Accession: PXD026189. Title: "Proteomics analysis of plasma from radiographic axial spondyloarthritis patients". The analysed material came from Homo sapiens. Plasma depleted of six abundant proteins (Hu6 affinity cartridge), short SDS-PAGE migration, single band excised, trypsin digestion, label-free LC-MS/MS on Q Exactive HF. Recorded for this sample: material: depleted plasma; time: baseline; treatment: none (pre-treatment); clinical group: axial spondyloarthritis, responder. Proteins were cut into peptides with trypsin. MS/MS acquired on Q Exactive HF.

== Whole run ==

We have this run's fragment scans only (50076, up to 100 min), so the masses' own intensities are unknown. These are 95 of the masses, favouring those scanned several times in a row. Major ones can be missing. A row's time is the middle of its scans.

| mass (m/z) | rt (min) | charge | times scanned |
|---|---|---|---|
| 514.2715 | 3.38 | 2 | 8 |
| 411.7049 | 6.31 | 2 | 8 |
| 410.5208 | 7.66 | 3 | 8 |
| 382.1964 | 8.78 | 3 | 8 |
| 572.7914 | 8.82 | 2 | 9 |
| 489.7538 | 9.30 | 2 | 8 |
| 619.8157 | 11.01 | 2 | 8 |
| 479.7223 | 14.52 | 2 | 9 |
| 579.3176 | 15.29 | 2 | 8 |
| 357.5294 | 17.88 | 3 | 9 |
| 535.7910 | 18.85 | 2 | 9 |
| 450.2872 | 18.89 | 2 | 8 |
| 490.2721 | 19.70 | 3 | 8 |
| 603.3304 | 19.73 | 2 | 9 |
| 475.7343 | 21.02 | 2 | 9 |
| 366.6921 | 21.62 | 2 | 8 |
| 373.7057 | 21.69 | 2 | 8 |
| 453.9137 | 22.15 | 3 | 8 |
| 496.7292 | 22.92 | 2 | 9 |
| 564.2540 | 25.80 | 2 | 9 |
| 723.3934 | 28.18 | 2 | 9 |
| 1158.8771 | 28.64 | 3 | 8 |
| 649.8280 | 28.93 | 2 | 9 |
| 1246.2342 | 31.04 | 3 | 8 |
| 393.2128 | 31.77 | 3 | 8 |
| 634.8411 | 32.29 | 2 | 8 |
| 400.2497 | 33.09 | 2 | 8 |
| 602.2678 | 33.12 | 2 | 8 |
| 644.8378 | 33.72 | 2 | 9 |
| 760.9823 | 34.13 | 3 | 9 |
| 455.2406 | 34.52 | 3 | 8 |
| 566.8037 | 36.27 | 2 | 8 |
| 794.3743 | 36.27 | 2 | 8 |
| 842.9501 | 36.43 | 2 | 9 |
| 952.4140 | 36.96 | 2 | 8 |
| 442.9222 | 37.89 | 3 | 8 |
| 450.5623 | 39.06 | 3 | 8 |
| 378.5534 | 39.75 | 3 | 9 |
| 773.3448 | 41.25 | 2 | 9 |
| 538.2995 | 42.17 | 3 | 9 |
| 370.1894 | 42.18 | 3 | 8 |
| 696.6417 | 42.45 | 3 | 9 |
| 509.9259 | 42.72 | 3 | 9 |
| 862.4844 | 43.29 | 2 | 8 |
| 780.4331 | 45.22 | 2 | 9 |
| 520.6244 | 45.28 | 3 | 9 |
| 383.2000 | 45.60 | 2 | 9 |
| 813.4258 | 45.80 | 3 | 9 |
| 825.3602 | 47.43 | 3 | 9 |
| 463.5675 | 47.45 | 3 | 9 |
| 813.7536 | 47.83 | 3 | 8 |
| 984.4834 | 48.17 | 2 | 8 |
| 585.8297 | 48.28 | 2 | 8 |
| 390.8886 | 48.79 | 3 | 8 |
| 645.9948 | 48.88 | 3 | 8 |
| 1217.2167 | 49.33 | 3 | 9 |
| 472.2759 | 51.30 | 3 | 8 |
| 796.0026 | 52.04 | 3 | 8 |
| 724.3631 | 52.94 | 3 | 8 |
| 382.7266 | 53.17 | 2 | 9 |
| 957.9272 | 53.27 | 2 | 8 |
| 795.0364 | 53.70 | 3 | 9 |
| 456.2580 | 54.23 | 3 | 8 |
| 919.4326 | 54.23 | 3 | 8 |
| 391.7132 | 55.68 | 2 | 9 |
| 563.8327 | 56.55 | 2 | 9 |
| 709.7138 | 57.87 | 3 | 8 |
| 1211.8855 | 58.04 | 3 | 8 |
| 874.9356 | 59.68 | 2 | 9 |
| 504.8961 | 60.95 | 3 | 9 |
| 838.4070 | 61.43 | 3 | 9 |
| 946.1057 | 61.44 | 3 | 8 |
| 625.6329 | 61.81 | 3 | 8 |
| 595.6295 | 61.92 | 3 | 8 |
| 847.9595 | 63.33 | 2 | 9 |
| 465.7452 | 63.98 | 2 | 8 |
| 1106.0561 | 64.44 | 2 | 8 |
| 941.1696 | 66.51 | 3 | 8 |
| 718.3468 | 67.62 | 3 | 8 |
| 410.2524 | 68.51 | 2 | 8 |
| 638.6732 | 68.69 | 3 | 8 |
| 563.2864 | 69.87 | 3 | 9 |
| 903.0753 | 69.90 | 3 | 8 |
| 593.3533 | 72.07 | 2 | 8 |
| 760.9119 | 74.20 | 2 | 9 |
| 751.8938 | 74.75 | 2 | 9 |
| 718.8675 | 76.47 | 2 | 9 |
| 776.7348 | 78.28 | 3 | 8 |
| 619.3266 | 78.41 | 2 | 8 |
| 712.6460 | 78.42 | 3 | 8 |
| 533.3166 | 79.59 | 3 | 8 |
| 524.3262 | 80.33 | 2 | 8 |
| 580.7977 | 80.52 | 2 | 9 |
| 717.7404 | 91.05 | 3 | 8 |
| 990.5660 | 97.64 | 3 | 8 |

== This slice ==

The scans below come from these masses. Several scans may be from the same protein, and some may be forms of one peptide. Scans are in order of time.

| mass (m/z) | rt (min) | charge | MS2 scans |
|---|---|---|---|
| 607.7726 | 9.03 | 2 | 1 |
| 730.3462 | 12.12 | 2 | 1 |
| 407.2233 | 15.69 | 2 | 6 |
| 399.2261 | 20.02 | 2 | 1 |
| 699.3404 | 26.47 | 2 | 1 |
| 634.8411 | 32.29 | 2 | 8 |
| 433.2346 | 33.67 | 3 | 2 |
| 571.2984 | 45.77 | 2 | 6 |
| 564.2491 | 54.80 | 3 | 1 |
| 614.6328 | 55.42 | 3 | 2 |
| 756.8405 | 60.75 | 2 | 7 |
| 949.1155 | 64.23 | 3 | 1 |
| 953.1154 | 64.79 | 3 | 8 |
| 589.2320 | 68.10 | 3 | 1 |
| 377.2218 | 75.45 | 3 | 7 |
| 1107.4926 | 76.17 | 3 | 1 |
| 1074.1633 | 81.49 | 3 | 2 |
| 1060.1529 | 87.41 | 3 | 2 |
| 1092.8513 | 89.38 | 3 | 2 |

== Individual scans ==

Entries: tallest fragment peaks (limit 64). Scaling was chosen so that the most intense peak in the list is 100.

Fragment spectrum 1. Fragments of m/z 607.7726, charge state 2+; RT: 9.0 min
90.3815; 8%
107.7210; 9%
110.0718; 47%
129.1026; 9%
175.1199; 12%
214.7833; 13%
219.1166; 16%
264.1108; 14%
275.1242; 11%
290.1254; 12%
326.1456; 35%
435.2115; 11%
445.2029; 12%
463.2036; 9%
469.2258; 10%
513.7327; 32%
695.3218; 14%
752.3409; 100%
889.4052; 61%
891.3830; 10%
Leading candidate: STHHGPEYMR, secure
Labelled peaks:
90.3815; 8% [?]
107.7210; 9% [?]
110.0718; 47% [H immonium]
129.1026; 9% [?]
175.1199; 12% [y1]
214.7833; 13% [?]
219.1166; 16% [?]
264.1108; 14% [?]
275.1242; 11% [internal HH]
290.1254; 12% [?]
326.1456; 35% [b3]
435.2115; 11% [a4]
445.2029; 12% [y7++]
463.2036; 9% [b4]
469.2258; 10% [y3]
513.7327; 32% [y8++]
695.3218; 14% [y5]
752.3409; 100% [y6]
889.4052; 61% [y7]
891.3830; 10% [b8-H2O]

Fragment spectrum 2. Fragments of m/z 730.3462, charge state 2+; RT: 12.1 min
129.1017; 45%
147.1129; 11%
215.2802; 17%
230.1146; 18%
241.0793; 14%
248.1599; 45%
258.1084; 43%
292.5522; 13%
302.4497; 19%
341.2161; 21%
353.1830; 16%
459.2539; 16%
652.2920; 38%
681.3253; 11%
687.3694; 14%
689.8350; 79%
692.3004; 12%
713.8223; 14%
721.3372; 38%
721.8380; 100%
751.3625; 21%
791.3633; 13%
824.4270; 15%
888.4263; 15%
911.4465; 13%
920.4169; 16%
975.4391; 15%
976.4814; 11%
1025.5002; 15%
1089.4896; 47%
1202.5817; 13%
Leading candidate: QEINSHVEM[+15.9949]QTK, secure
Labelled peaks:
129.1017; 45% [y1-H2O]
147.1129; 11% [y1]
215.2802; 17% [?]
230.1146; 18% [a2]
241.0793; 14% [b2-NH3]
248.1599; 45% [y2]
258.1084; 43% [b2]
292.5522; 13% [?]
302.4497; 19% [?]
341.2161; 21% [?]
353.1830; 16% [b3-H2O]
459.2539; 16% [y4-CH4SO]
652.2920; 38% [y5]
681.3253; 11% [?]
687.3694; 14% [y6-CH4SO]
689.8350; 79% [?]
692.3004; 12% [b6-NH3]
713.8223; 14% [?]
721.3372; 38% [precursor-H2O++]
721.8380; 100% [precursor-NH3++]
751.3625; 21% [y6]
791.3633; 13% [b7-NH3]
824.4270; 15% [y7-CH4SO]
888.4263; 15% [y7]
911.4465; 13% [?]
920.4169; 16% [b8-NH3]
975.4391; 15% [y8]
976.4814; 11% [?]
1025.5002; 15% [y9-CH4SO]
1089.4896; 47% [y9]
1202.5817; 13% [y10]

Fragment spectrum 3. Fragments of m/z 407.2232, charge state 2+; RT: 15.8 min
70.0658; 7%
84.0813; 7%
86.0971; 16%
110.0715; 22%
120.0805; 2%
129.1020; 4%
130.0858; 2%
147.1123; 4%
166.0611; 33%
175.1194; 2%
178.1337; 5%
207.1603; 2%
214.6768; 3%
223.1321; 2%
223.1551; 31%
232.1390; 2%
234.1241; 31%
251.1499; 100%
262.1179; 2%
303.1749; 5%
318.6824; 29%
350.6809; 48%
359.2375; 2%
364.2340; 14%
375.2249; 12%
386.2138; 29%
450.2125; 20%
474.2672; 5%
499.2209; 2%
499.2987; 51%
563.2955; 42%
Leading candidate: LHIM[+15.9949]AGR, secure
Labelled peaks:
70.0658; 7% [?]
84.0813; 7% [?]
86.0971; 16% [L/I immonium]
110.0715; 22% [H immonium]
120.0805; 2% [?]
129.1020; 4% [?]
130.0858; 2% [?]
147.1123; 4% [?]
166.0611; 33% [?]
175.1194; 2% [y1]
178.1337; 5% [?]
207.1603; 2% [?]
214.6768; 3% [?]
223.1321; 2% [?]
223.1551; 31% [a2]
232.1390; 2% [y2]
234.1241; 31% [?]
251.1499; 100% [b2]
262.1179; 2% [?]
303.1749; 5% [y3]
318.6824; 29% [y6-CH4SO++]
350.6809; 48% [y6++]
359.2375; 2% [?]
364.2340; 14% [b3]
375.2249; 12% [precursor-CH4SO++]
386.2138; 29% [y4-CH4SO]
450.2125; 20% [y4]
474.2672; 5% [?]
499.2209; 2% [?]
499.2987; 51% [y5-CH4SO]
563.2955; 42% [y5]

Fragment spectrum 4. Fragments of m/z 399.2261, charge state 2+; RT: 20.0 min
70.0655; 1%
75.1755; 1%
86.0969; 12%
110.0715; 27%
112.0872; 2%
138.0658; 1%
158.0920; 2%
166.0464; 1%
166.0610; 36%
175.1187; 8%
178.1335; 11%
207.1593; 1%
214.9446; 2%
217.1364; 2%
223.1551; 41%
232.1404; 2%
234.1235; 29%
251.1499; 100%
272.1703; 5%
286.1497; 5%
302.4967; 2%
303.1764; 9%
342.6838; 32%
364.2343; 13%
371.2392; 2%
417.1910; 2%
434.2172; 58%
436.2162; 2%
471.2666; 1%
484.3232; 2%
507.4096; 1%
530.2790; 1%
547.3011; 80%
Compared with scan 3, the neutral mass is about 15.99 Da lighter. The peaks in common include that scan's b2, b3, y1, y2 and y3. Moved by the same mass, divided by the ion's charge: scan 3's y4 to 434.2172, y5 to 547.3011, y6++ to 342.6838.
Leading candidate: LHIMAGR, secure
Labelled peaks:
70.0655; 1% [?]
75.1755; 1% [?]
86.0969; 12% [L/I immonium]
110.0715; 27% [H immonium]
112.0872; 2% [R-NH3 immonium]
138.0658; 1% [?]
158.0920; 2% [y1-NH3]
166.0464; 1% [?]
166.0610; 36% [?]
175.1187; 8% [y1]
178.1335; 11% [?]
207.1593; 1% [?]
214.9446; 2% [?]
217.1364; 2% [?]
223.1551; 41% [a2]
232.1404; 2% [y2]
234.1235; 29% [?]
251.1499; 100% [b2]
272.1703; 5% [?]
286.1497; 5% [y3-NH3]
302.4967; 2% [?]
303.1764; 9% [y3]
342.6838; 32% [y6++]
364.2343; 13% [b3]
371.2392; 2% [?]
417.1910; 2% [y4-NH3]
434.2172; 58% [y4]
436.2162; 2% [?]
471.2666; 1% [?]
484.3232; 2% [?]
507.4096; 1% [?]
530.2790; 1% [y5-NH3]
547.3011; 80% [y5]

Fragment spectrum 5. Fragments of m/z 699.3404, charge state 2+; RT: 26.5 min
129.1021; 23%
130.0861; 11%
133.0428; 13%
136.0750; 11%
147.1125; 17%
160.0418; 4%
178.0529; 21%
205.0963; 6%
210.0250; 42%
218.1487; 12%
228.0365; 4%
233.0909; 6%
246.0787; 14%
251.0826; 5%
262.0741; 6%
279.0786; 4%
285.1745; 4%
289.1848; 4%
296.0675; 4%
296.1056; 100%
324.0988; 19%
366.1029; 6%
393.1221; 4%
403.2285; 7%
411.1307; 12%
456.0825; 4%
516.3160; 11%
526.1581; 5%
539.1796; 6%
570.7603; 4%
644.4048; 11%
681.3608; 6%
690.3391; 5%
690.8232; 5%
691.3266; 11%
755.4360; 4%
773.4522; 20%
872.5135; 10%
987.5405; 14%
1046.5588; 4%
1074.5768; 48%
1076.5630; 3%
Leading candidate: C[+57.0215]YSDVEKLNAAK, secure
Labelled peaks:
129.1021; 23% [y1-H2O]
130.0861; 11% [y1-NH3]
133.0428; 13% [a1]
136.0750; 11% [Y immonium]
147.1125; 17% [y1]
160.0418; 4% [?]
178.0529; 21% [?]
205.0963; 6% [?]
210.0250; 42% [?]
218.1487; 12% [y2]
228.0365; 4% [?]
233.0909; 6% [?]
246.0787; 14% [?]
251.0826; 5% [?]
262.0741; 6% [?]
279.0786; 4% [?]
285.1745; 4% [?]
289.1848; 4% [y3]
296.0675; 4% [?]
296.1056; 100% [a2]
324.0988; 19% [b2]
366.1029; 6% [?]
393.1221; 4% [b3-H2O]
403.2285; 7% [y4]
411.1307; 12% [b3]
456.0825; 4% [?]
516.3160; 11% [y5]
526.1581; 5% [b4]
539.1796; 6% [?]
570.7603; 4% [?]
644.4048; 11% [y6]
681.3608; 6% [?]
690.3391; 5% [precursor-H2O++]
690.8232; 5% [precursor-NH3++]
691.3266; 11% [?]
755.4360; 4% [y7-H2O]
773.4522; 20% [y7]
872.5135; 10% [y8]
987.5405; 14% [y9]
1046.5588; 4% [?]
1074.5768; 48% [y10]
1076.5630; 3% [?]

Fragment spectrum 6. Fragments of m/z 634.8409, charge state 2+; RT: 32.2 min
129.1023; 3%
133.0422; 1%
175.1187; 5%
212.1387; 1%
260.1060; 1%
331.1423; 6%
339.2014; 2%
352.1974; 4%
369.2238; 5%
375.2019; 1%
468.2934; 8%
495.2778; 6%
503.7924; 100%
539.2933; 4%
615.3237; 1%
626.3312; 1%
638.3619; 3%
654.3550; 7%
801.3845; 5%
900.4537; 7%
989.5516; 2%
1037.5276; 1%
Leading candidate: FDPVRGEVPPR, secure
Labelled peaks:
129.1023; 3% [?]
133.0422; 1% [?]
175.1187; 5% [y1]
212.1387; 1% [?]
260.1060; 1% [?]
331.1423; 6% [?]
339.2014; 2% [?]
352.1974; 4% [y3-NH3]
369.2238; 5% [y3]
375.2019; 1% [?]
468.2934; 8% [y4]
495.2778; 6% [y9-NH3++]
503.7924; 100% [y9++]
539.2933; 4% [internal PVRGE]
615.3237; 1% [b5]
626.3312; 1% [precursor-NH3++]
638.3619; 3% [internal PVRGEV]
654.3550; 7% [y6]
801.3845; 5% [b7]
900.4537; 7% [b8]
989.5516; 2% [y9-NH3]
1037.5276; 1% [?]

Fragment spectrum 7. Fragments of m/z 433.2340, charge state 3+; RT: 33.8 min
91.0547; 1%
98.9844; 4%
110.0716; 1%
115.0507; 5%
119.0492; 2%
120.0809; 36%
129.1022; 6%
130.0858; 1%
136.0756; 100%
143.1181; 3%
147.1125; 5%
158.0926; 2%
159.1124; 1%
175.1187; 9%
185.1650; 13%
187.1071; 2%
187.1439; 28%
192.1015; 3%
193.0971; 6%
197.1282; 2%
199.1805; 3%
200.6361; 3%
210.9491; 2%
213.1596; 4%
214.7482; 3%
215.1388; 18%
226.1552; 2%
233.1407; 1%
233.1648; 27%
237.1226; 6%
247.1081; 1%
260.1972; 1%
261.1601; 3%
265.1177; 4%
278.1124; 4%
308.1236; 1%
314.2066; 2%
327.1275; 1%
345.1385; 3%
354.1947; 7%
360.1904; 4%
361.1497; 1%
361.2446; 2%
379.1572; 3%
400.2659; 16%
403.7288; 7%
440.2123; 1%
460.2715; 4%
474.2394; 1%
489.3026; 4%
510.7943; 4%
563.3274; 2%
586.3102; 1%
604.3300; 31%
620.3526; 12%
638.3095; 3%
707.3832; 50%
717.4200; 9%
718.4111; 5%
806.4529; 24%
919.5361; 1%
Leading candidate: GGYTLVSGYPKR, secure
Labelled peaks:
91.0547; 1% [?]
98.9844; 4% [?]
110.0716; 1% [?]
115.0507; 5% [b2]
119.0492; 2% [?]
120.0809; 36% [?]
129.1022; 6% [?]
130.0858; 1% [?]
136.0756; 100% [Y immonium]
143.1181; 3% [?]
147.1125; 5% [?]
158.0926; 2% [y1-NH3]
159.1124; 1% [internal VS-CO]
175.1187; 9% [y1]
185.1650; 13% [internal LV-CO]
187.1071; 2% [internal VS]
187.1439; 28% [internal TL-CO]
192.1015; 3% [?]
193.0971; 6% [?]
197.1282; 2% [internal TL-H2O]
199.1805; 3% [?]
200.6361; 3% [y3++]
210.9491; 2% [?]
213.1596; 4% [internal LV]
214.7482; 3% [?]
215.1388; 18% [internal TL]
226.1552; 2% [internal PK]
233.1407; 1% [?]
233.1648; 27% [?]
237.1226; 6% [internal YT-CO]
247.1081; 1% [internal YT-H2O]
260.1972; 1% [?]
261.1601; 3% [?]
265.1177; 4% [internal YT]
278.1124; 4% [b3]
308.1236; 1% [internal SGY]
314.2066; 2% [internal TLV]
327.1275; 1% [?]
345.1385; 3% [?]
354.1947; 7% [y6++]
360.1904; 4% [?]
361.1497; 1% [b4-H2O]
361.2446; 2% [?]
379.1572; 3% [b4]
400.2659; 16% [y3]
403.7288; 7% [y7++]
440.2123; 1% [?]
460.2715; 4% [y8++]
474.2394; 1% [b5-H2O]
489.3026; 4% [?]
510.7943; 4% [y9++]
563.3274; 2% [y4]
586.3102; 1% [?]
604.3300; 31% [?]
620.3526; 12% [y5]
638.3095; 3% [?]
707.3832; 50% [y6]
717.4200; 9% [?]
718.4111; 5% [?]
806.4529; 24% [y7]
919.5361; 1% [y8]

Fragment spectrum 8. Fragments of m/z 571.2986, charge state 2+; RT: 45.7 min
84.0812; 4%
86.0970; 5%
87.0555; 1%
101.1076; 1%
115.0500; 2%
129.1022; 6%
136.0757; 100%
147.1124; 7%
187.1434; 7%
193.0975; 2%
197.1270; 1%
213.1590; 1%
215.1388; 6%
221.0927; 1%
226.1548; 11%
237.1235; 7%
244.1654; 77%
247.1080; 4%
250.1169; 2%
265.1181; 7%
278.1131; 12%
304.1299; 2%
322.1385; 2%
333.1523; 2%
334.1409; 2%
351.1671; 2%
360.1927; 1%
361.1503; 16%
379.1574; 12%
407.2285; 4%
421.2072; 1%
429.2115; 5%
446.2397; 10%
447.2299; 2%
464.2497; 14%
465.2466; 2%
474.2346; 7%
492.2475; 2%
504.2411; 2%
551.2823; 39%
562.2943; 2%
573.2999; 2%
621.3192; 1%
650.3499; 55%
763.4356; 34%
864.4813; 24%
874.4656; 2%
Relative to scan 7, this peptide measures about 156.10 Da lighter. Shared peaks include that scan's b2, b3 and b4. Moved by the same mass: scan 7's y3 to 244.1654 (y2 here), y4 to 407.2285 (y3 here), y5 to 464.2497 (y4 here), y6 to 551.2823 (y5 here), y7 to 650.3499 (y6 here).
Leading candidate: GGYTLVSGYPK, secure
Labelled peaks:
84.0812; 4% [K-NH3 immonium]
86.0970; 5% [L/I immonium]
87.0555; 1% [a2]
101.1076; 1% [K immonium]
115.0500; 2% [b2]
129.1022; 6% [y1-H2O]
136.0757; 100% [Y immonium]
147.1124; 7% [y1]
187.1434; 7% [internal TL-CO]
193.0975; 2% [internal GY-CO]
197.1270; 1% [internal TL-H2O]
213.1590; 1% [internal LV]
215.1388; 6% [internal TL]
221.0927; 1% [internal GY]
226.1548; 11% [y2-H2O]
237.1235; 7% [internal YT-CO]
244.1654; 77% [y2]
247.1080; 4% [internal YT-H2O]
250.1169; 2% [a3]
265.1181; 7% [internal YT]
278.1131; 12% [b3]
304.1299; 2% [internal GYT-H2O]
322.1385; 2% [internal GYT]
333.1523; 2% [?]
334.1409; 2% [?]
351.1671; 2% [a4]
360.1927; 1% [?]
361.1503; 16% [b4-H2O]
379.1574; 12% [b4]
407.2285; 4% [y3]
421.2072; 1% [?]
429.2115; 5% [?]
446.2397; 10% [y4-H2O]
447.2299; 2% [?]
464.2497; 14% [y4]
465.2466; 2% [?]
474.2346; 7% [b5-H2O]
492.2475; 2% [b5]
504.2411; 2% [?]
551.2823; 39% [y5]
562.2943; 2% [precursor-H2O++]
573.2999; 2% [b6-H2O]
621.3192; 1% [?]
650.3499; 55% [y6]
763.4356; 34% [y7]
864.4813; 24% [y8]
874.4656; 2% [?]

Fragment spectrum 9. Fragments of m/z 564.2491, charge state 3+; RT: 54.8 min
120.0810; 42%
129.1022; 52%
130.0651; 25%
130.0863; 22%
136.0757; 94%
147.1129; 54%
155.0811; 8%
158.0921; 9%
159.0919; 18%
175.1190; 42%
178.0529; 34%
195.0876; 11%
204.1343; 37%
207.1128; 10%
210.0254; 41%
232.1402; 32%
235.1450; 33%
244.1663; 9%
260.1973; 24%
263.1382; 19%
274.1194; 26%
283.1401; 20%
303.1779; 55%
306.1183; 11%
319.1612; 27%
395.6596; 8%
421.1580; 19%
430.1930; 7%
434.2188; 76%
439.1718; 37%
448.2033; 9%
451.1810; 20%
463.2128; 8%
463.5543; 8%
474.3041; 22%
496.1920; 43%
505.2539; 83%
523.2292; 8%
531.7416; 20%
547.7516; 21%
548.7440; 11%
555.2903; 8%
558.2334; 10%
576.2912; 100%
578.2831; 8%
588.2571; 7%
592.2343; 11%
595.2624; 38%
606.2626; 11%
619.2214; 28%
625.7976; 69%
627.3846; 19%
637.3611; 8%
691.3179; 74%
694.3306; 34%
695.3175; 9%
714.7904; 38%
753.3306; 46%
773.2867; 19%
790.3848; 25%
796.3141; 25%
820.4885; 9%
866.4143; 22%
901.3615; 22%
Leading candidate: not identified

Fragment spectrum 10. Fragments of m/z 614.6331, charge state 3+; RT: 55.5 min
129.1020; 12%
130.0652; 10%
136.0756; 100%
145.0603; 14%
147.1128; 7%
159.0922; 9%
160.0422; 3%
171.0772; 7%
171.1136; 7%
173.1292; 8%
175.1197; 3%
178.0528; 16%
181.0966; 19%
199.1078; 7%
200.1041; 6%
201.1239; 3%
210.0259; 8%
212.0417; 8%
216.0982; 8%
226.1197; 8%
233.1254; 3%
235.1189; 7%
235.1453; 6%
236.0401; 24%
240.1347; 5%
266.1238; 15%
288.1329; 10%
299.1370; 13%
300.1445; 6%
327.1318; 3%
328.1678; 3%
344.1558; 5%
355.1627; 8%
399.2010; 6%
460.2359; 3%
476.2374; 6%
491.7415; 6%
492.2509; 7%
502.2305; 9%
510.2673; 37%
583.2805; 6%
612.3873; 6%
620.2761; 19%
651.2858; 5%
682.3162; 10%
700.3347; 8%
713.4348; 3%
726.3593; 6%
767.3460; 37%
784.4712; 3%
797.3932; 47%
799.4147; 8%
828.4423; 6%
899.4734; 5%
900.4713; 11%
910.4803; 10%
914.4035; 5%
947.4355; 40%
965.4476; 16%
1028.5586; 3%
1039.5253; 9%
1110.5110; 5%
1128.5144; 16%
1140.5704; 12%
Leading candidate: SGAQATWTELPW[+3.9949]PHEK, probable
Labelled peaks:
129.1020; 12% [y1-H2O]
130.0652; 10% [?]
136.0756; 100% [?]
145.0603; 14% [b2]
147.1128; 7% [y1]
159.0922; 9% [W immonium]
160.0422; 3% [?]
171.0772; 7% [?]
171.1136; 7% [?]
173.1292; 8% [?]
175.1197; 3% [?]
178.0528; 16% [?]
181.0966; 19% [?]
199.1078; 7% [?]
200.1041; 6% [?]
201.1239; 3% [?]
210.0259; 8% [?]
212.0417; 8% [?]
216.0982; 8% [b3]
226.1197; 8% [?]
233.1254; 3% [?]
235.1189; 7% [?]
235.1453; 6% [?]
236.0401; 24% [?]
240.1347; 5% [?]
266.1238; 15% [?]
288.1329; 10% [?]
299.1370; 13% [?]
300.1445; 6% [?]
327.1318; 3% [b4-NH3]
328.1678; 3% [?]
344.1558; 5% [b4]
355.1627; 8% [?]
399.2010; 6% [y6++]
460.2359; 3% [?]
476.2374; 6% [?]
491.7415; 6% [?]
492.2509; 7% [y4-H2O]
502.2305; 9% [?]
510.2673; 37% [y4]
583.2805; 6% [?]
612.3873; 6% [?]
620.2761; 19% [?]
651.2858; 5% [internal PW[+3.9949]PHE]
682.3162; 10% [?]
700.3347; 8% [y5]
713.4348; 3% [?]
726.3593; 6% [?]
767.3460; 37% [?]
784.4712; 3% [?]
797.3932; 47% [y6]
799.4147; 8% [?]
828.4423; 6% [?]
899.4734; 5% [?]
900.4713; 11% [?]
910.4803; 10% [y7]
914.4035; 5% [b9-H2O]
947.4355; 40% [?]
965.4476; 16% [?]
1028.5586; 3% [?]
1039.5253; 9% [y8]
1110.5110; 5% [?]
1128.5144; 16% [?]
1140.5704; 12% [y9]

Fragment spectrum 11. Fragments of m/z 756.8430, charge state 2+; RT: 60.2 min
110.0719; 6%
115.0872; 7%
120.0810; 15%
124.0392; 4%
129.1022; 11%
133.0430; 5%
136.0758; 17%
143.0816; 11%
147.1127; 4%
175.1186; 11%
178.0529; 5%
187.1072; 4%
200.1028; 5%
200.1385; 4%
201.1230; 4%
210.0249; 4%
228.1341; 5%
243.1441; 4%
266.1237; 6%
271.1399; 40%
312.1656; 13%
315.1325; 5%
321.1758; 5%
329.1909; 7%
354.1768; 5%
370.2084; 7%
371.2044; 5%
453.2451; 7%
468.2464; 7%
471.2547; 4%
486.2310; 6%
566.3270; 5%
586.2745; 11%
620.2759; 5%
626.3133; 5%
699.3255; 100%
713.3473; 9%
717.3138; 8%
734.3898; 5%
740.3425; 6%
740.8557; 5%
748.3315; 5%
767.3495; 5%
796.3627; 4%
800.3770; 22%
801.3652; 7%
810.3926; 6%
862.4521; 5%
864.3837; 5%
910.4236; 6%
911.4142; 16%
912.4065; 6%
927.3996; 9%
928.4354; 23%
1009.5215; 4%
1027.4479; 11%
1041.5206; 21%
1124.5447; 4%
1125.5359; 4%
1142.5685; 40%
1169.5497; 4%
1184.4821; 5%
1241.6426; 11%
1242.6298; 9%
Leading candidate: DVRDYFMPC[+57.0215]PGR, secure
Labelled peaks:
110.0719; 6% [?]
115.0872; 7% [?]
120.0810; 15% [F immonium]
124.0392; 4% [?]
129.1022; 11% [?]
133.0430; 5% [C(cam) immonium]
136.0758; 17% [Y immonium]
143.0816; 11% [?]
147.1127; 4% [?]
175.1186; 11% [y1]
178.0529; 5% [?]
187.1072; 4% [a2]
200.1028; 5% [?]
200.1385; 4% [?]
201.1230; 4% [?]
210.0249; 4% [?]
228.1341; 5% [?]
243.1441; 4% [?]
266.1237; 6% [?]
271.1399; 40% [?]
312.1656; 13% [y3-NH3]
315.1325; 5% [?]
321.1758; 5% [?]
329.1909; 7% [y3]
354.1768; 5% [b3-NH3]
370.2084; 7% [?]
371.2044; 5% [b3]
453.2451; 7% [?]
468.2464; 7% [?]
471.2547; 4% [?]
486.2310; 6% [b4]
566.3270; 5% [?]
586.2745; 11% [y5]
620.2759; 5% [?]
626.3133; 5% [?]
699.3255; 100% [y11++]
713.3473; 9% [?]
717.3138; 8% [y6]
734.3898; 5% [?]
740.3425; 6% [?]
740.8557; 5% [?]
748.3315; 5% [precursor-NH3++]
767.3495; 5% [?]
796.3627; 4% [b6]
800.3770; 22% [?]
801.3652; 7% [?]
810.3926; 6% [?]
862.4521; 5% [?]
864.3837; 5% [y7]
910.4236; 6% [?]
911.4142; 16% [?]
912.4065; 6% [?]
927.3996; 9% [b7]
928.4354; 23% [?]
1009.5215; 4% [?]
1027.4479; 11% [y8]
1041.5206; 21% [?]
1124.5447; 4% [?]
1125.5359; 4% [?]
1142.5685; 40% [?]
1169.5497; 4% [?]
1184.4821; 5% [b9]
1241.6426; 11% [?]
1242.6298; 9% [?]

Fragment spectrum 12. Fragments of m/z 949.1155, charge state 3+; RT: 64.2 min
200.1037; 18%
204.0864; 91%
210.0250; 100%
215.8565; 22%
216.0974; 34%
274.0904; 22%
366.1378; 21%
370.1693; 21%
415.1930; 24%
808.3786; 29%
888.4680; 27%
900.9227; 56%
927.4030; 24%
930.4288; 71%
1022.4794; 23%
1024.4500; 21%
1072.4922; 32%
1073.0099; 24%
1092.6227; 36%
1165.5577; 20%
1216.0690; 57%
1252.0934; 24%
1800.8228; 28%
Leading candidate: SGAQATWTELPW[+3.9949]PHEKVDGALC[+57.0215]MEK, outside chance
Labelled peaks:
200.1037; 18% [?]
204.0864; 91% [?]
210.0250; 100% [?]
215.8565; 22% [?]
216.0974; 34% [b3]
274.0904; 22% [?]
366.1378; 21% [?]
370.1693; 21% [?]
415.1930; 24% [b5]
808.3786; 29% [y7]
888.4680; 27% [?]
900.9227; 56% [y15++]
927.4030; 24% [?]
930.4288; 71% [?]
1022.4794; 23% [y9]
1024.4500; 21% [?]
1072.4922; 32% [y18++]
1073.0099; 24% [?]
1092.6227; 36% [?]
1165.5577; 20% [y19++]
1216.0690; 57% [y20++]
1252.0934; 24% [?]
1800.8228; 28% [y15]

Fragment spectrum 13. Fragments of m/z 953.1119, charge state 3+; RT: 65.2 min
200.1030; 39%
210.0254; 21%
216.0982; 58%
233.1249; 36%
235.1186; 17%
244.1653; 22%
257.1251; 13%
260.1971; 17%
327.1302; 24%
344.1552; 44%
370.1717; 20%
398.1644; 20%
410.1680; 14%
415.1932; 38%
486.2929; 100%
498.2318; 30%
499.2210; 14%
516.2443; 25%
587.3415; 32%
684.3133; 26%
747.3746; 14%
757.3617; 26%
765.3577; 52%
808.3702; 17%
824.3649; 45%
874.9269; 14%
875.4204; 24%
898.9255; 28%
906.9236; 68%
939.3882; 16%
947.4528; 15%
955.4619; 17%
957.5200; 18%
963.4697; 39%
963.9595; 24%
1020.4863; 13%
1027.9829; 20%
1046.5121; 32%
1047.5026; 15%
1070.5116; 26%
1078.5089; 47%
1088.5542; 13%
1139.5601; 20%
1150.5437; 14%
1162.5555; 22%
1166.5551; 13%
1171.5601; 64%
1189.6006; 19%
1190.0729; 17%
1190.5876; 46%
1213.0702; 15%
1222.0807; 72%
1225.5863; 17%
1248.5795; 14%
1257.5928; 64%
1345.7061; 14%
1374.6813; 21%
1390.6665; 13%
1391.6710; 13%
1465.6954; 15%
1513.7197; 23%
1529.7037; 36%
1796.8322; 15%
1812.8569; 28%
Against scan 10, the neutral mass is about 1015.44 Da heavier. Recurring here: scan 10's b3 and b4. Moved by the same mass, divided by the ion's charge: scan 10's y6 to 1812.8569 (y15 here), y6++ to 906.9236 (y15++ here).
Leading candidate: SGAQATWTELPWPHEKVDGALC[+57.0215]M[+15.9949]EK, secure
Labelled peaks:
200.1030; 39% [internal AQ]
210.0254; 21% [?]
216.0982; 58% [b3]
233.1249; 36% [?]
235.1186; 17% [internal PH]
244.1653; 22% [?]
257.1251; 13% [internal GAQ]
260.1971; 17% [?]
327.1302; 24% [b4-NH3]
344.1552; 44% [b4]
370.1717; 20% [?]
398.1644; 20% [b5-NH3]
410.1680; 14% [?]
415.1932; 38% [b5]
486.2929; 100% [?]
498.2318; 30% [b6-H2O]
499.2210; 14% [b6-NH3]
516.2443; 25% [b6]
587.3415; 32% [?]
684.3133; 26% [b7-H2O]
747.3746; 14% [?]
757.3617; 26% [?]
765.3577; 52% [y13++]
808.3702; 17% [?]
824.3649; 45% [y7]
874.9269; 14% [y15-CH4SO++]
875.4204; 24% [?]
898.9255; 28% [?]
906.9236; 68% [y15++]
939.3882; 16% [y8]
947.4528; 15% [precursor-NH3+++]
955.4619; 17% [?]
957.5200; 18% [?]
963.4697; 39% [y16++]
963.9595; 24% [?]
1020.4863; 13% [?]
1027.9829; 20% [y17++]
1046.5121; 32% [y18-CH4SO++]
1047.5026; 15% [?]
1070.5116; 26% [?]
1078.5089; 47% [y18++]
1088.5542; 13% [?]
1139.5601; 20% [?]
1150.5437; 14% [?]
1162.5555; 22% [y19-H2O++]
1166.5551; 13% [y10]
1171.5601; 64% [y19++]
1189.6006; 19% [?]
1190.0729; 17% [y20-CH4SO++]
1190.5876; 46% [?]
1213.0702; 15% [y20-H2O++]
1222.0807; 72% [y20++]
1225.5863; 17% [y21-CH4SO++]
1248.5795; 14% [y21-H2O++]
1257.5928; 64% [y21++]
1345.7061; 14% [?]
1374.6813; 21% [?]
1390.6665; 13% [?]
1391.6710; 13% [?]
1465.6954; 15% [?]
1513.7197; 23% [?]
1529.7037; 36% [y13]
1796.8322; 15% [?]
1812.8569; 28% [y15]

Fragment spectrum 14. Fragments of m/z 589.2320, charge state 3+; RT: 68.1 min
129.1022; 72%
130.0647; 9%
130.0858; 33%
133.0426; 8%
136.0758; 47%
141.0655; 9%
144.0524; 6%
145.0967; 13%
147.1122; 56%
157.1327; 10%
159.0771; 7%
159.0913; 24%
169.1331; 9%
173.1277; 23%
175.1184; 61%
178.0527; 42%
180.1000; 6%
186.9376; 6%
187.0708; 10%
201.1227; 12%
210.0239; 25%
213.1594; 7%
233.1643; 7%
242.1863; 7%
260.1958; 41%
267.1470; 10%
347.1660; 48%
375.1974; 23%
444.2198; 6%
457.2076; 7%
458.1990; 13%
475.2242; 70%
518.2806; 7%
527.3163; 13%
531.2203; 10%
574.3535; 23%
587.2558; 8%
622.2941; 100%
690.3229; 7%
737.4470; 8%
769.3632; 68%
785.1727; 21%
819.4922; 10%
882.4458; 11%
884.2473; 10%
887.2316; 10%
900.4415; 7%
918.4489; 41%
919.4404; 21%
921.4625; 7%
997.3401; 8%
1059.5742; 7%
Leading candidate: GEC[+57.0215]QAEGVLFFQGDR plus an iron(III) ion in place of three protons (+52.911 Da), site not determined, probable
Labelled peaks:
129.1022; 72% [?]
130.0647; 9% [?]
130.0858; 33% [?]
133.0426; 8% [C(cam) immonium]
136.0758; 47% [?]
141.0655; 9% [?]
144.0524; 6% [?]
145.0967; 13% [?]
147.1122; 56% [?]
157.1327; 10% [?]
159.0771; 7% [a2]
159.0913; 24% [?]
169.1331; 9% [?]
173.1277; 23% [?]
175.1184; 61% [y1]
178.0527; 42% [?]
180.1000; 6% [?]
186.9376; 6% [?]
187.0708; 10% [b2]
201.1227; 12% [?]
210.0239; 25% [?]
213.1594; 7% [?]
233.1643; 7% [?]
242.1863; 7% [?]
260.1958; 41% [?]
267.1470; 10% [?]
347.1660; 48% [y3]
375.1974; 23% [?]
444.2198; 6% [?]
457.2076; 7% [y4-H2O]
458.1990; 13% [y4-NH3]
475.2242; 70% [y4]
518.2806; 7% [?]
527.3163; 13% [?]
531.2203; 10% [?]
574.3535; 23% [?]
587.2558; 8% [?]
622.2941; 100% [y5]
690.3229; 7% [?]
737.4470; 8% [?]
769.3632; 68% [y6]
785.1727; 21% [b7]
819.4922; 10% [?]
882.4458; 11% [y7]
884.2473; 10% [b8]
887.2316; 10% [?]
900.4415; 7% [?]
918.4489; 41% [?]
919.4404; 21% [?]
921.4625; 7% [?]
997.3401; 8% [?]
1059.5742; 7% [?]

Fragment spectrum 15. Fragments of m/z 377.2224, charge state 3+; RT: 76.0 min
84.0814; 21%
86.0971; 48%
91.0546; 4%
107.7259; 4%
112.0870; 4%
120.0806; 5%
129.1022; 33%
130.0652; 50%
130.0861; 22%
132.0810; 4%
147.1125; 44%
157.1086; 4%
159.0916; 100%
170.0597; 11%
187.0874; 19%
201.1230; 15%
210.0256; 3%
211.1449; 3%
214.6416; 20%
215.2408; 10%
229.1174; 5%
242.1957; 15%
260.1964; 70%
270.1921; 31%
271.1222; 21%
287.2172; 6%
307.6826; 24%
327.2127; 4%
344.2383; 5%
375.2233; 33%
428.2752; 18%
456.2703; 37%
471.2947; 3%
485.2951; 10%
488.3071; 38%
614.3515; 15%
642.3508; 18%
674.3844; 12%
Leading candidate: RLWWLDLK, secure
Labelled peaks:
84.0814; 21% [K-NH3 immonium]
86.0971; 48% [L/I immonium]
91.0546; 4% [?]
107.7259; 4% [?]
112.0870; 4% [R-NH3 immonium]
120.0806; 5% [?]
129.1022; 33% [y1-H2O]
130.0652; 50% [?]
130.0861; 22% [y1-NH3]
132.0810; 4% [?]
147.1125; 44% [y1]
157.1086; 4% [?]
159.0916; 100% [W immonium]
170.0597; 11% [?]
187.0874; 19% [?]
201.1230; 15% [internal LD-CO]
210.0256; 3% [?]
211.1449; 3% [?]
214.6416; 20% [?]
215.2408; 10% [?]
229.1174; 5% [internal LD]
242.1957; 15% [a2]
260.1964; 70% [y2]
270.1921; 31% [b2]
271.1222; 21% [?]
287.2172; 6% [?]
307.6826; 24% [?]
327.2127; 4% [?]
344.2383; 5% [?]
375.2233; 33% [y3]
428.2752; 18% [a3]
456.2703; 37% [b3]
471.2947; 3% [?]
485.2951; 10% [?]
488.3071; 38% [y4]
614.3515; 15% [a4]
642.3508; 18% [b4]
674.3844; 12% [y5]

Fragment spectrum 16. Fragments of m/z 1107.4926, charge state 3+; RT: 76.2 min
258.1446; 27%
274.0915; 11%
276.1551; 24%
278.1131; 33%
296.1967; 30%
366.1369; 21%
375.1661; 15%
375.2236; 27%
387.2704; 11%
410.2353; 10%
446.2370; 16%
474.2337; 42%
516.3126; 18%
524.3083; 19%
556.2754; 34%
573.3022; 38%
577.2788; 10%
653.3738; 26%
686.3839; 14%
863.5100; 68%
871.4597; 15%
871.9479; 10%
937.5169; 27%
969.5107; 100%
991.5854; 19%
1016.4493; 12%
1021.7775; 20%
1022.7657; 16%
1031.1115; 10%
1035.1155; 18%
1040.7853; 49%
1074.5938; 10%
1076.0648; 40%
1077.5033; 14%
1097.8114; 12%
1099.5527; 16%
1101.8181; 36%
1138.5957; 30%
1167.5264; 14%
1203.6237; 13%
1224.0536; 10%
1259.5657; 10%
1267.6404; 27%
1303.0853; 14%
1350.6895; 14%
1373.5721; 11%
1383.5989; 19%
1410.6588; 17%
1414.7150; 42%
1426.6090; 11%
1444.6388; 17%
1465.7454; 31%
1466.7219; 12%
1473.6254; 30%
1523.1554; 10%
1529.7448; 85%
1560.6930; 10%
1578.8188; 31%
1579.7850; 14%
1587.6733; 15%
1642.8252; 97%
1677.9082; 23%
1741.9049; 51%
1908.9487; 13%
Leading candidate: no peptide assigned

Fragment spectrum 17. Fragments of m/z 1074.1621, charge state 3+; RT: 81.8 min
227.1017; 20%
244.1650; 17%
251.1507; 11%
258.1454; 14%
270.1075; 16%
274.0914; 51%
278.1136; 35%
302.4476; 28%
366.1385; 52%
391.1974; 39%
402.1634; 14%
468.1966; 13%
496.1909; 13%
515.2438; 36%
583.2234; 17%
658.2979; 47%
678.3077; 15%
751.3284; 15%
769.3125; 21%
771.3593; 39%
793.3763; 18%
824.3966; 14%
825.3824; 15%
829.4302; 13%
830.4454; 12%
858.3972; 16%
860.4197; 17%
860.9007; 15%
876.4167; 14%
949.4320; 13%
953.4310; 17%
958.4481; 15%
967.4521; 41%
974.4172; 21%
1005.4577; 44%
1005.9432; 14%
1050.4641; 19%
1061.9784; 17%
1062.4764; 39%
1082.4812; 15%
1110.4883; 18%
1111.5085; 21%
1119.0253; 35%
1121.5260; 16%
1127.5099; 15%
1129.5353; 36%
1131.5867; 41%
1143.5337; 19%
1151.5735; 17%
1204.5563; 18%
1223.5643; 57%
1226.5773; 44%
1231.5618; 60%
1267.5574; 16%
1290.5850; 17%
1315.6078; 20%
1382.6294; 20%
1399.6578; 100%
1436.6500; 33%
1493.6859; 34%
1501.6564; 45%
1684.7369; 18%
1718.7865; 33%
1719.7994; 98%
Leading candidate: DGWHSWPIAHQWPQ[+0.9840]GPSAVDAAFSWEEK, favoured; else DGWHSWPIAHQWPQGPSAVDAAFSWEEK as its M+1 isotope, outside chance
Deamidation and a 13C precursor both add about 1 Da.
Labelled peaks for the first candidate:
227.1017; 20% [?]
244.1650; 17% [?]
251.1507; 11% [?]
258.1454; 14% [y2-H2O]
270.1075; 16% [?]
274.0914; 51% [?]
278.1136; 35% [?]
302.4476; 28% [?]
366.1385; 52% [?]
391.1974; 39% [?]
402.1634; 14% [?]
468.1966; 13% [a4]
496.1909; 13% [b4]
515.2438; 36% [?]
583.2234; 17% [b5]
658.2979; 47% [b11++]
678.3077; 15% [y5]
751.3284; 15% [b12++]
769.3125; 21% [b6]
771.3593; 39% [?]
793.3763; 18% [?]
824.3966; 14% [?]
825.3824; 15% [y6]
829.4302; 13% [?]
830.4454; 12% [?]
858.3972; 16% [?]
860.4197; 17% [?]
860.9007; 15% [?]
876.4167; 14% [?]
949.4320; 13% [y8-H2O]
953.4310; 17% [y17++]
958.4481; 15% [?]
967.4521; 41% [y8]
974.4172; 21% [?]
1005.4577; 44% [?]
1005.9432; 14% [?]
1050.4641; 19% [b9]
1061.9784; 17% [?]
1062.4764; 39% [?]
1082.4812; 15% [y9]
1110.4883; 18% [?]
1111.5085; 21% [?]
1119.0253; 35% [?]
1121.5260; 16% [y20++]
1127.5099; 15% [b20++]
1129.5353; 36% [?]
1131.5867; 41% [?]
1143.5337; 19% [?]
1151.5735; 17% [?]
1204.5563; 18% [?]
1223.5643; 57% [?]
1226.5773; 44% [y22++]
1231.5618; 60% [?]
1267.5574; 16% [?]
1290.5850; 17% [?]
1315.6078; 20% [b11]
1382.6294; 20% [?]
1399.6578; 100% [b25-H2O++]
1436.6500; 33% [y13]
1493.6859; 34% [y14]
1501.6564; 45% [b12]
1684.7369; 18% [?]
1718.7865; 33% [?]
1719.7994; 98% [y16]

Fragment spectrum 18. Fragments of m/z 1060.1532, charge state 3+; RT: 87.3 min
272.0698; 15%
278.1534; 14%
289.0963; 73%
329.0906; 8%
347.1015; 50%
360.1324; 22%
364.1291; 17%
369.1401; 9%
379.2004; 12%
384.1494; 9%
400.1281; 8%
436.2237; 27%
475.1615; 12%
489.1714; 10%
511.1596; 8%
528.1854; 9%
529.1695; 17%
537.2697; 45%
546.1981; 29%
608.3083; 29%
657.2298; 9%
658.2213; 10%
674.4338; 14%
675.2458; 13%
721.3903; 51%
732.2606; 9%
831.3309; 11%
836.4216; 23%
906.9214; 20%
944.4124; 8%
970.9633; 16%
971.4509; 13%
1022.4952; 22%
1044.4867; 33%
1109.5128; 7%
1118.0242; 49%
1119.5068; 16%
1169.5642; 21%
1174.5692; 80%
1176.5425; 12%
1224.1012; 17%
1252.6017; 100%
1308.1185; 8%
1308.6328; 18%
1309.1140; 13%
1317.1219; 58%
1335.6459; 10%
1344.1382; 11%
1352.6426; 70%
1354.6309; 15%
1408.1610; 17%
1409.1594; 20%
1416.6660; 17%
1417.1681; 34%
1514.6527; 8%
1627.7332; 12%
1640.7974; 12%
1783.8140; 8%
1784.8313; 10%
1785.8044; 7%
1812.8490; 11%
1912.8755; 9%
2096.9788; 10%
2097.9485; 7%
Leading candidate: GEC[+57.0215]QAEGVLFFQGDREWFWDLATGTMK, secure
Labelled peaks:
272.0698; 15% [?]
278.1534; 14% [y2]
289.0963; 73% [internal C[+57.0215]Q]
329.0906; 8% [b3-H2O]
347.1015; 50% [b3]
360.1324; 22% [internal C[+57.0215]QA]
364.1291; 17% [?]
369.1401; 9% [?]
379.2004; 12% [y3]
384.1494; 9% [?]
400.1281; 8% [?]
436.2237; 27% [y4]
475.1615; 12% [b4]
489.1714; 10% [?]
511.1596; 8% [?]
528.1854; 9% [b5-H2O]
529.1695; 17% [b5-NH3]
537.2697; 45% [y5]
546.1981; 29% [b5]
608.3083; 29% [y6]
657.2298; 9% [b6-H2O]
658.2213; 10% [b6-NH3]
674.4338; 14% [?]
675.2458; 13% [b6]
721.3903; 51% [y7]
732.2606; 9% [b7]
831.3309; 11% [b8]
836.4216; 23% [y8]
906.9214; 20% [y15++]
944.4124; 8% [b9]
970.9633; 16% [y16++]
971.4509; 13% [?]
1022.4952; 22% [y9]
1044.4867; 33% [y17++]
1109.5128; 7% [y18-NH3++]
1118.0242; 49% [y18++]
1119.5068; 16% [?]
1169.5642; 21% [y10]
1174.5692; 80% [y19++]
1176.5425; 12% [?]
1224.1012; 17% [y20++]
1252.6017; 100% [y21++]
1308.1185; 8% [y22-H2O++]
1308.6328; 18% [y22-NH3++]
1309.1140; 13% [?]
1317.1219; 58% [y22++]
1335.6459; 10% [?]
1344.1382; 11% [y23-NH3++]
1352.6426; 70% [y23++]
1354.6309; 15% [?]
1408.1610; 17% [y24-NH3++]
1409.1594; 20% [?]
1416.6660; 17% [y24++]
1417.1681; 34% [y24++ M+1]
1514.6527; 8% [?]
1627.7332; 12% [?]
1640.7974; 12% [y13]
1783.8140; 8% [?]
1784.8313; 10% [?]
1785.8044; 7% [?]
1812.8490; 11% [y15]
1912.8755; 9% [?]
2096.9788; 10% [?]
2097.9485; 7% [?]

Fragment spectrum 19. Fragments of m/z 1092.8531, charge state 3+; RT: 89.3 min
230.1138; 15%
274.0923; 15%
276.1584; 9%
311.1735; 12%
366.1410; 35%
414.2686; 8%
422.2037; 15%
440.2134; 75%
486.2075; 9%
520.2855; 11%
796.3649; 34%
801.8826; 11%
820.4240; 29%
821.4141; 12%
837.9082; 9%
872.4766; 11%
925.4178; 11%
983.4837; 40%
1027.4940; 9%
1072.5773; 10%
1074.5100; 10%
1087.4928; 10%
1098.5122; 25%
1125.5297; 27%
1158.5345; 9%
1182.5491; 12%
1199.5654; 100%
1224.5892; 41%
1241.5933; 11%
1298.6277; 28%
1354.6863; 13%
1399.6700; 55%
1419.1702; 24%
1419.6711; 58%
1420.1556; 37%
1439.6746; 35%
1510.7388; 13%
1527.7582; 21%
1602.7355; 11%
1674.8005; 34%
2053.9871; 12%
Leading candidate: [-17.0265]-QAKEPC[+57.0215]VESLVSQYFQTVTDYGKDLMEK, secure
Labelled peaks:
230.1138; 15% [internal QT]
274.0923; 15% [?]
276.1584; 9% [y2]
311.1735; 12% [b3]
366.1410; 35% [?]
414.2686; 8% [?]
422.2037; 15% [b4-H2O]
440.2134; 75% [b4]
486.2075; 9% [?]
520.2855; 11% [y4]
796.3649; 34% [b7]
801.8826; 11% [b14++]
820.4240; 29% [y7]
821.4141; 12% [?]
837.9082; 9% [y14++]
872.4766; 11% [?]
925.4178; 11% [b8]
983.4837; 40% [y8]
1027.4940; 9% [?]
1072.5773; 10% [?]
1074.5100; 10% [?]
1087.4928; 10% [?]
1098.5122; 25% [y9]
1125.5297; 27% [b10]
1158.5345; 9% [?]
1182.5491; 12% [y10-NH3]
1199.5654; 100% [y10]
1224.5892; 41% [b11]
1241.5933; 11% [?]
1298.6277; 28% [y11]
1354.6863; 13% [?]
1399.6700; 55% [y12]
1419.1702; 24% [y24++]
1419.6711; 58% [y24++ M+1]
1420.1556; 37% [?]
1439.6746; 35% [b13]
1510.7388; 13% [y13-NH3]
1527.7582; 21% [y13]
1602.7355; 11% [b14]
1674.8005; 34% [y14]
2053.9871; 12% [?]

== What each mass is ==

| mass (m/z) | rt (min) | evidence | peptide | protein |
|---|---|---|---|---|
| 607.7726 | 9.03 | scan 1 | STHHGPEYMR | HPX |
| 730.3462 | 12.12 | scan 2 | QEINSHVEM[+15.9949]QTK | SERPINA7 |
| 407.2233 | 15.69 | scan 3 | LHIM[+15.9949]AGR | HPX (or a close relative) |
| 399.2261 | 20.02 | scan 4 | LHIMAGR | HPX (or a close relative) |
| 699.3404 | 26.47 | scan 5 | C[+57.0215]YSDVEKLNAAK | HPX |
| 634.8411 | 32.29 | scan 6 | FDPVRGEVPPR | HPX |
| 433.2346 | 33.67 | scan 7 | GGYTLVSGYPKR | HPX |
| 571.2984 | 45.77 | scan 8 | GGYTLVSGYPK | HPX |
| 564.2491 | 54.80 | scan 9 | no label | - |
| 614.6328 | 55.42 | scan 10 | SGAQATWTELPW[+3.9949]PHEK | HPX |
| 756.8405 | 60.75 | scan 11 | DVRDYFMPC[+57.0215]PGR | HPX |
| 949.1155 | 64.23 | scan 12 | SGAQATWTELPW[+3.9949]PHEKVDGALC[+57.0215]MEK (only a guess) | HPX, if the peptide is right |
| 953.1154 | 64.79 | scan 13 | SGAQATWTELPWPHEKVDGALC[+57.0215]M[+15.9949]EK | HPX |
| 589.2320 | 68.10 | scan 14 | GEC[+57.0215]QAEGVLFFQGDR and an iron(III) ion in place of three protons (+52.911 Da), position not fixed by the fragments | HPX |
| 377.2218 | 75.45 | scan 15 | RLWWLDLK | HPX |
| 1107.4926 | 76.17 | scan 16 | no label | - |
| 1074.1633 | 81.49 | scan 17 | DGWHSWPIAHQWPQ[+0.9840]GPSAVDAAFSWEEK (uncertain) | HPX |
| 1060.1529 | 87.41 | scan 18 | GEC[+57.0215]QAEGVLFFQGDREWFWDLATGTMK | HPX |
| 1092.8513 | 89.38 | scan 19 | [-17.0265]-QAKEPC[+57.0215]VESLVSQYFQTVTDYGKDLMEK | APOA2 |

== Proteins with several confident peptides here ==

- Scans 1, 3, 4, 5, 6, 7, 8, 10, 11, 13, 14, 15, 17 and 18: 13 peptides of Hemopexin (HPX, P02790). These scans cover residues 152-178, 209-219, 223-234, 247-256, 290-317, 333-344, 372-411 and 435-446 of its 462 residues. 1 of the peptides could also come from a close relative. Scan 12 may belong here too.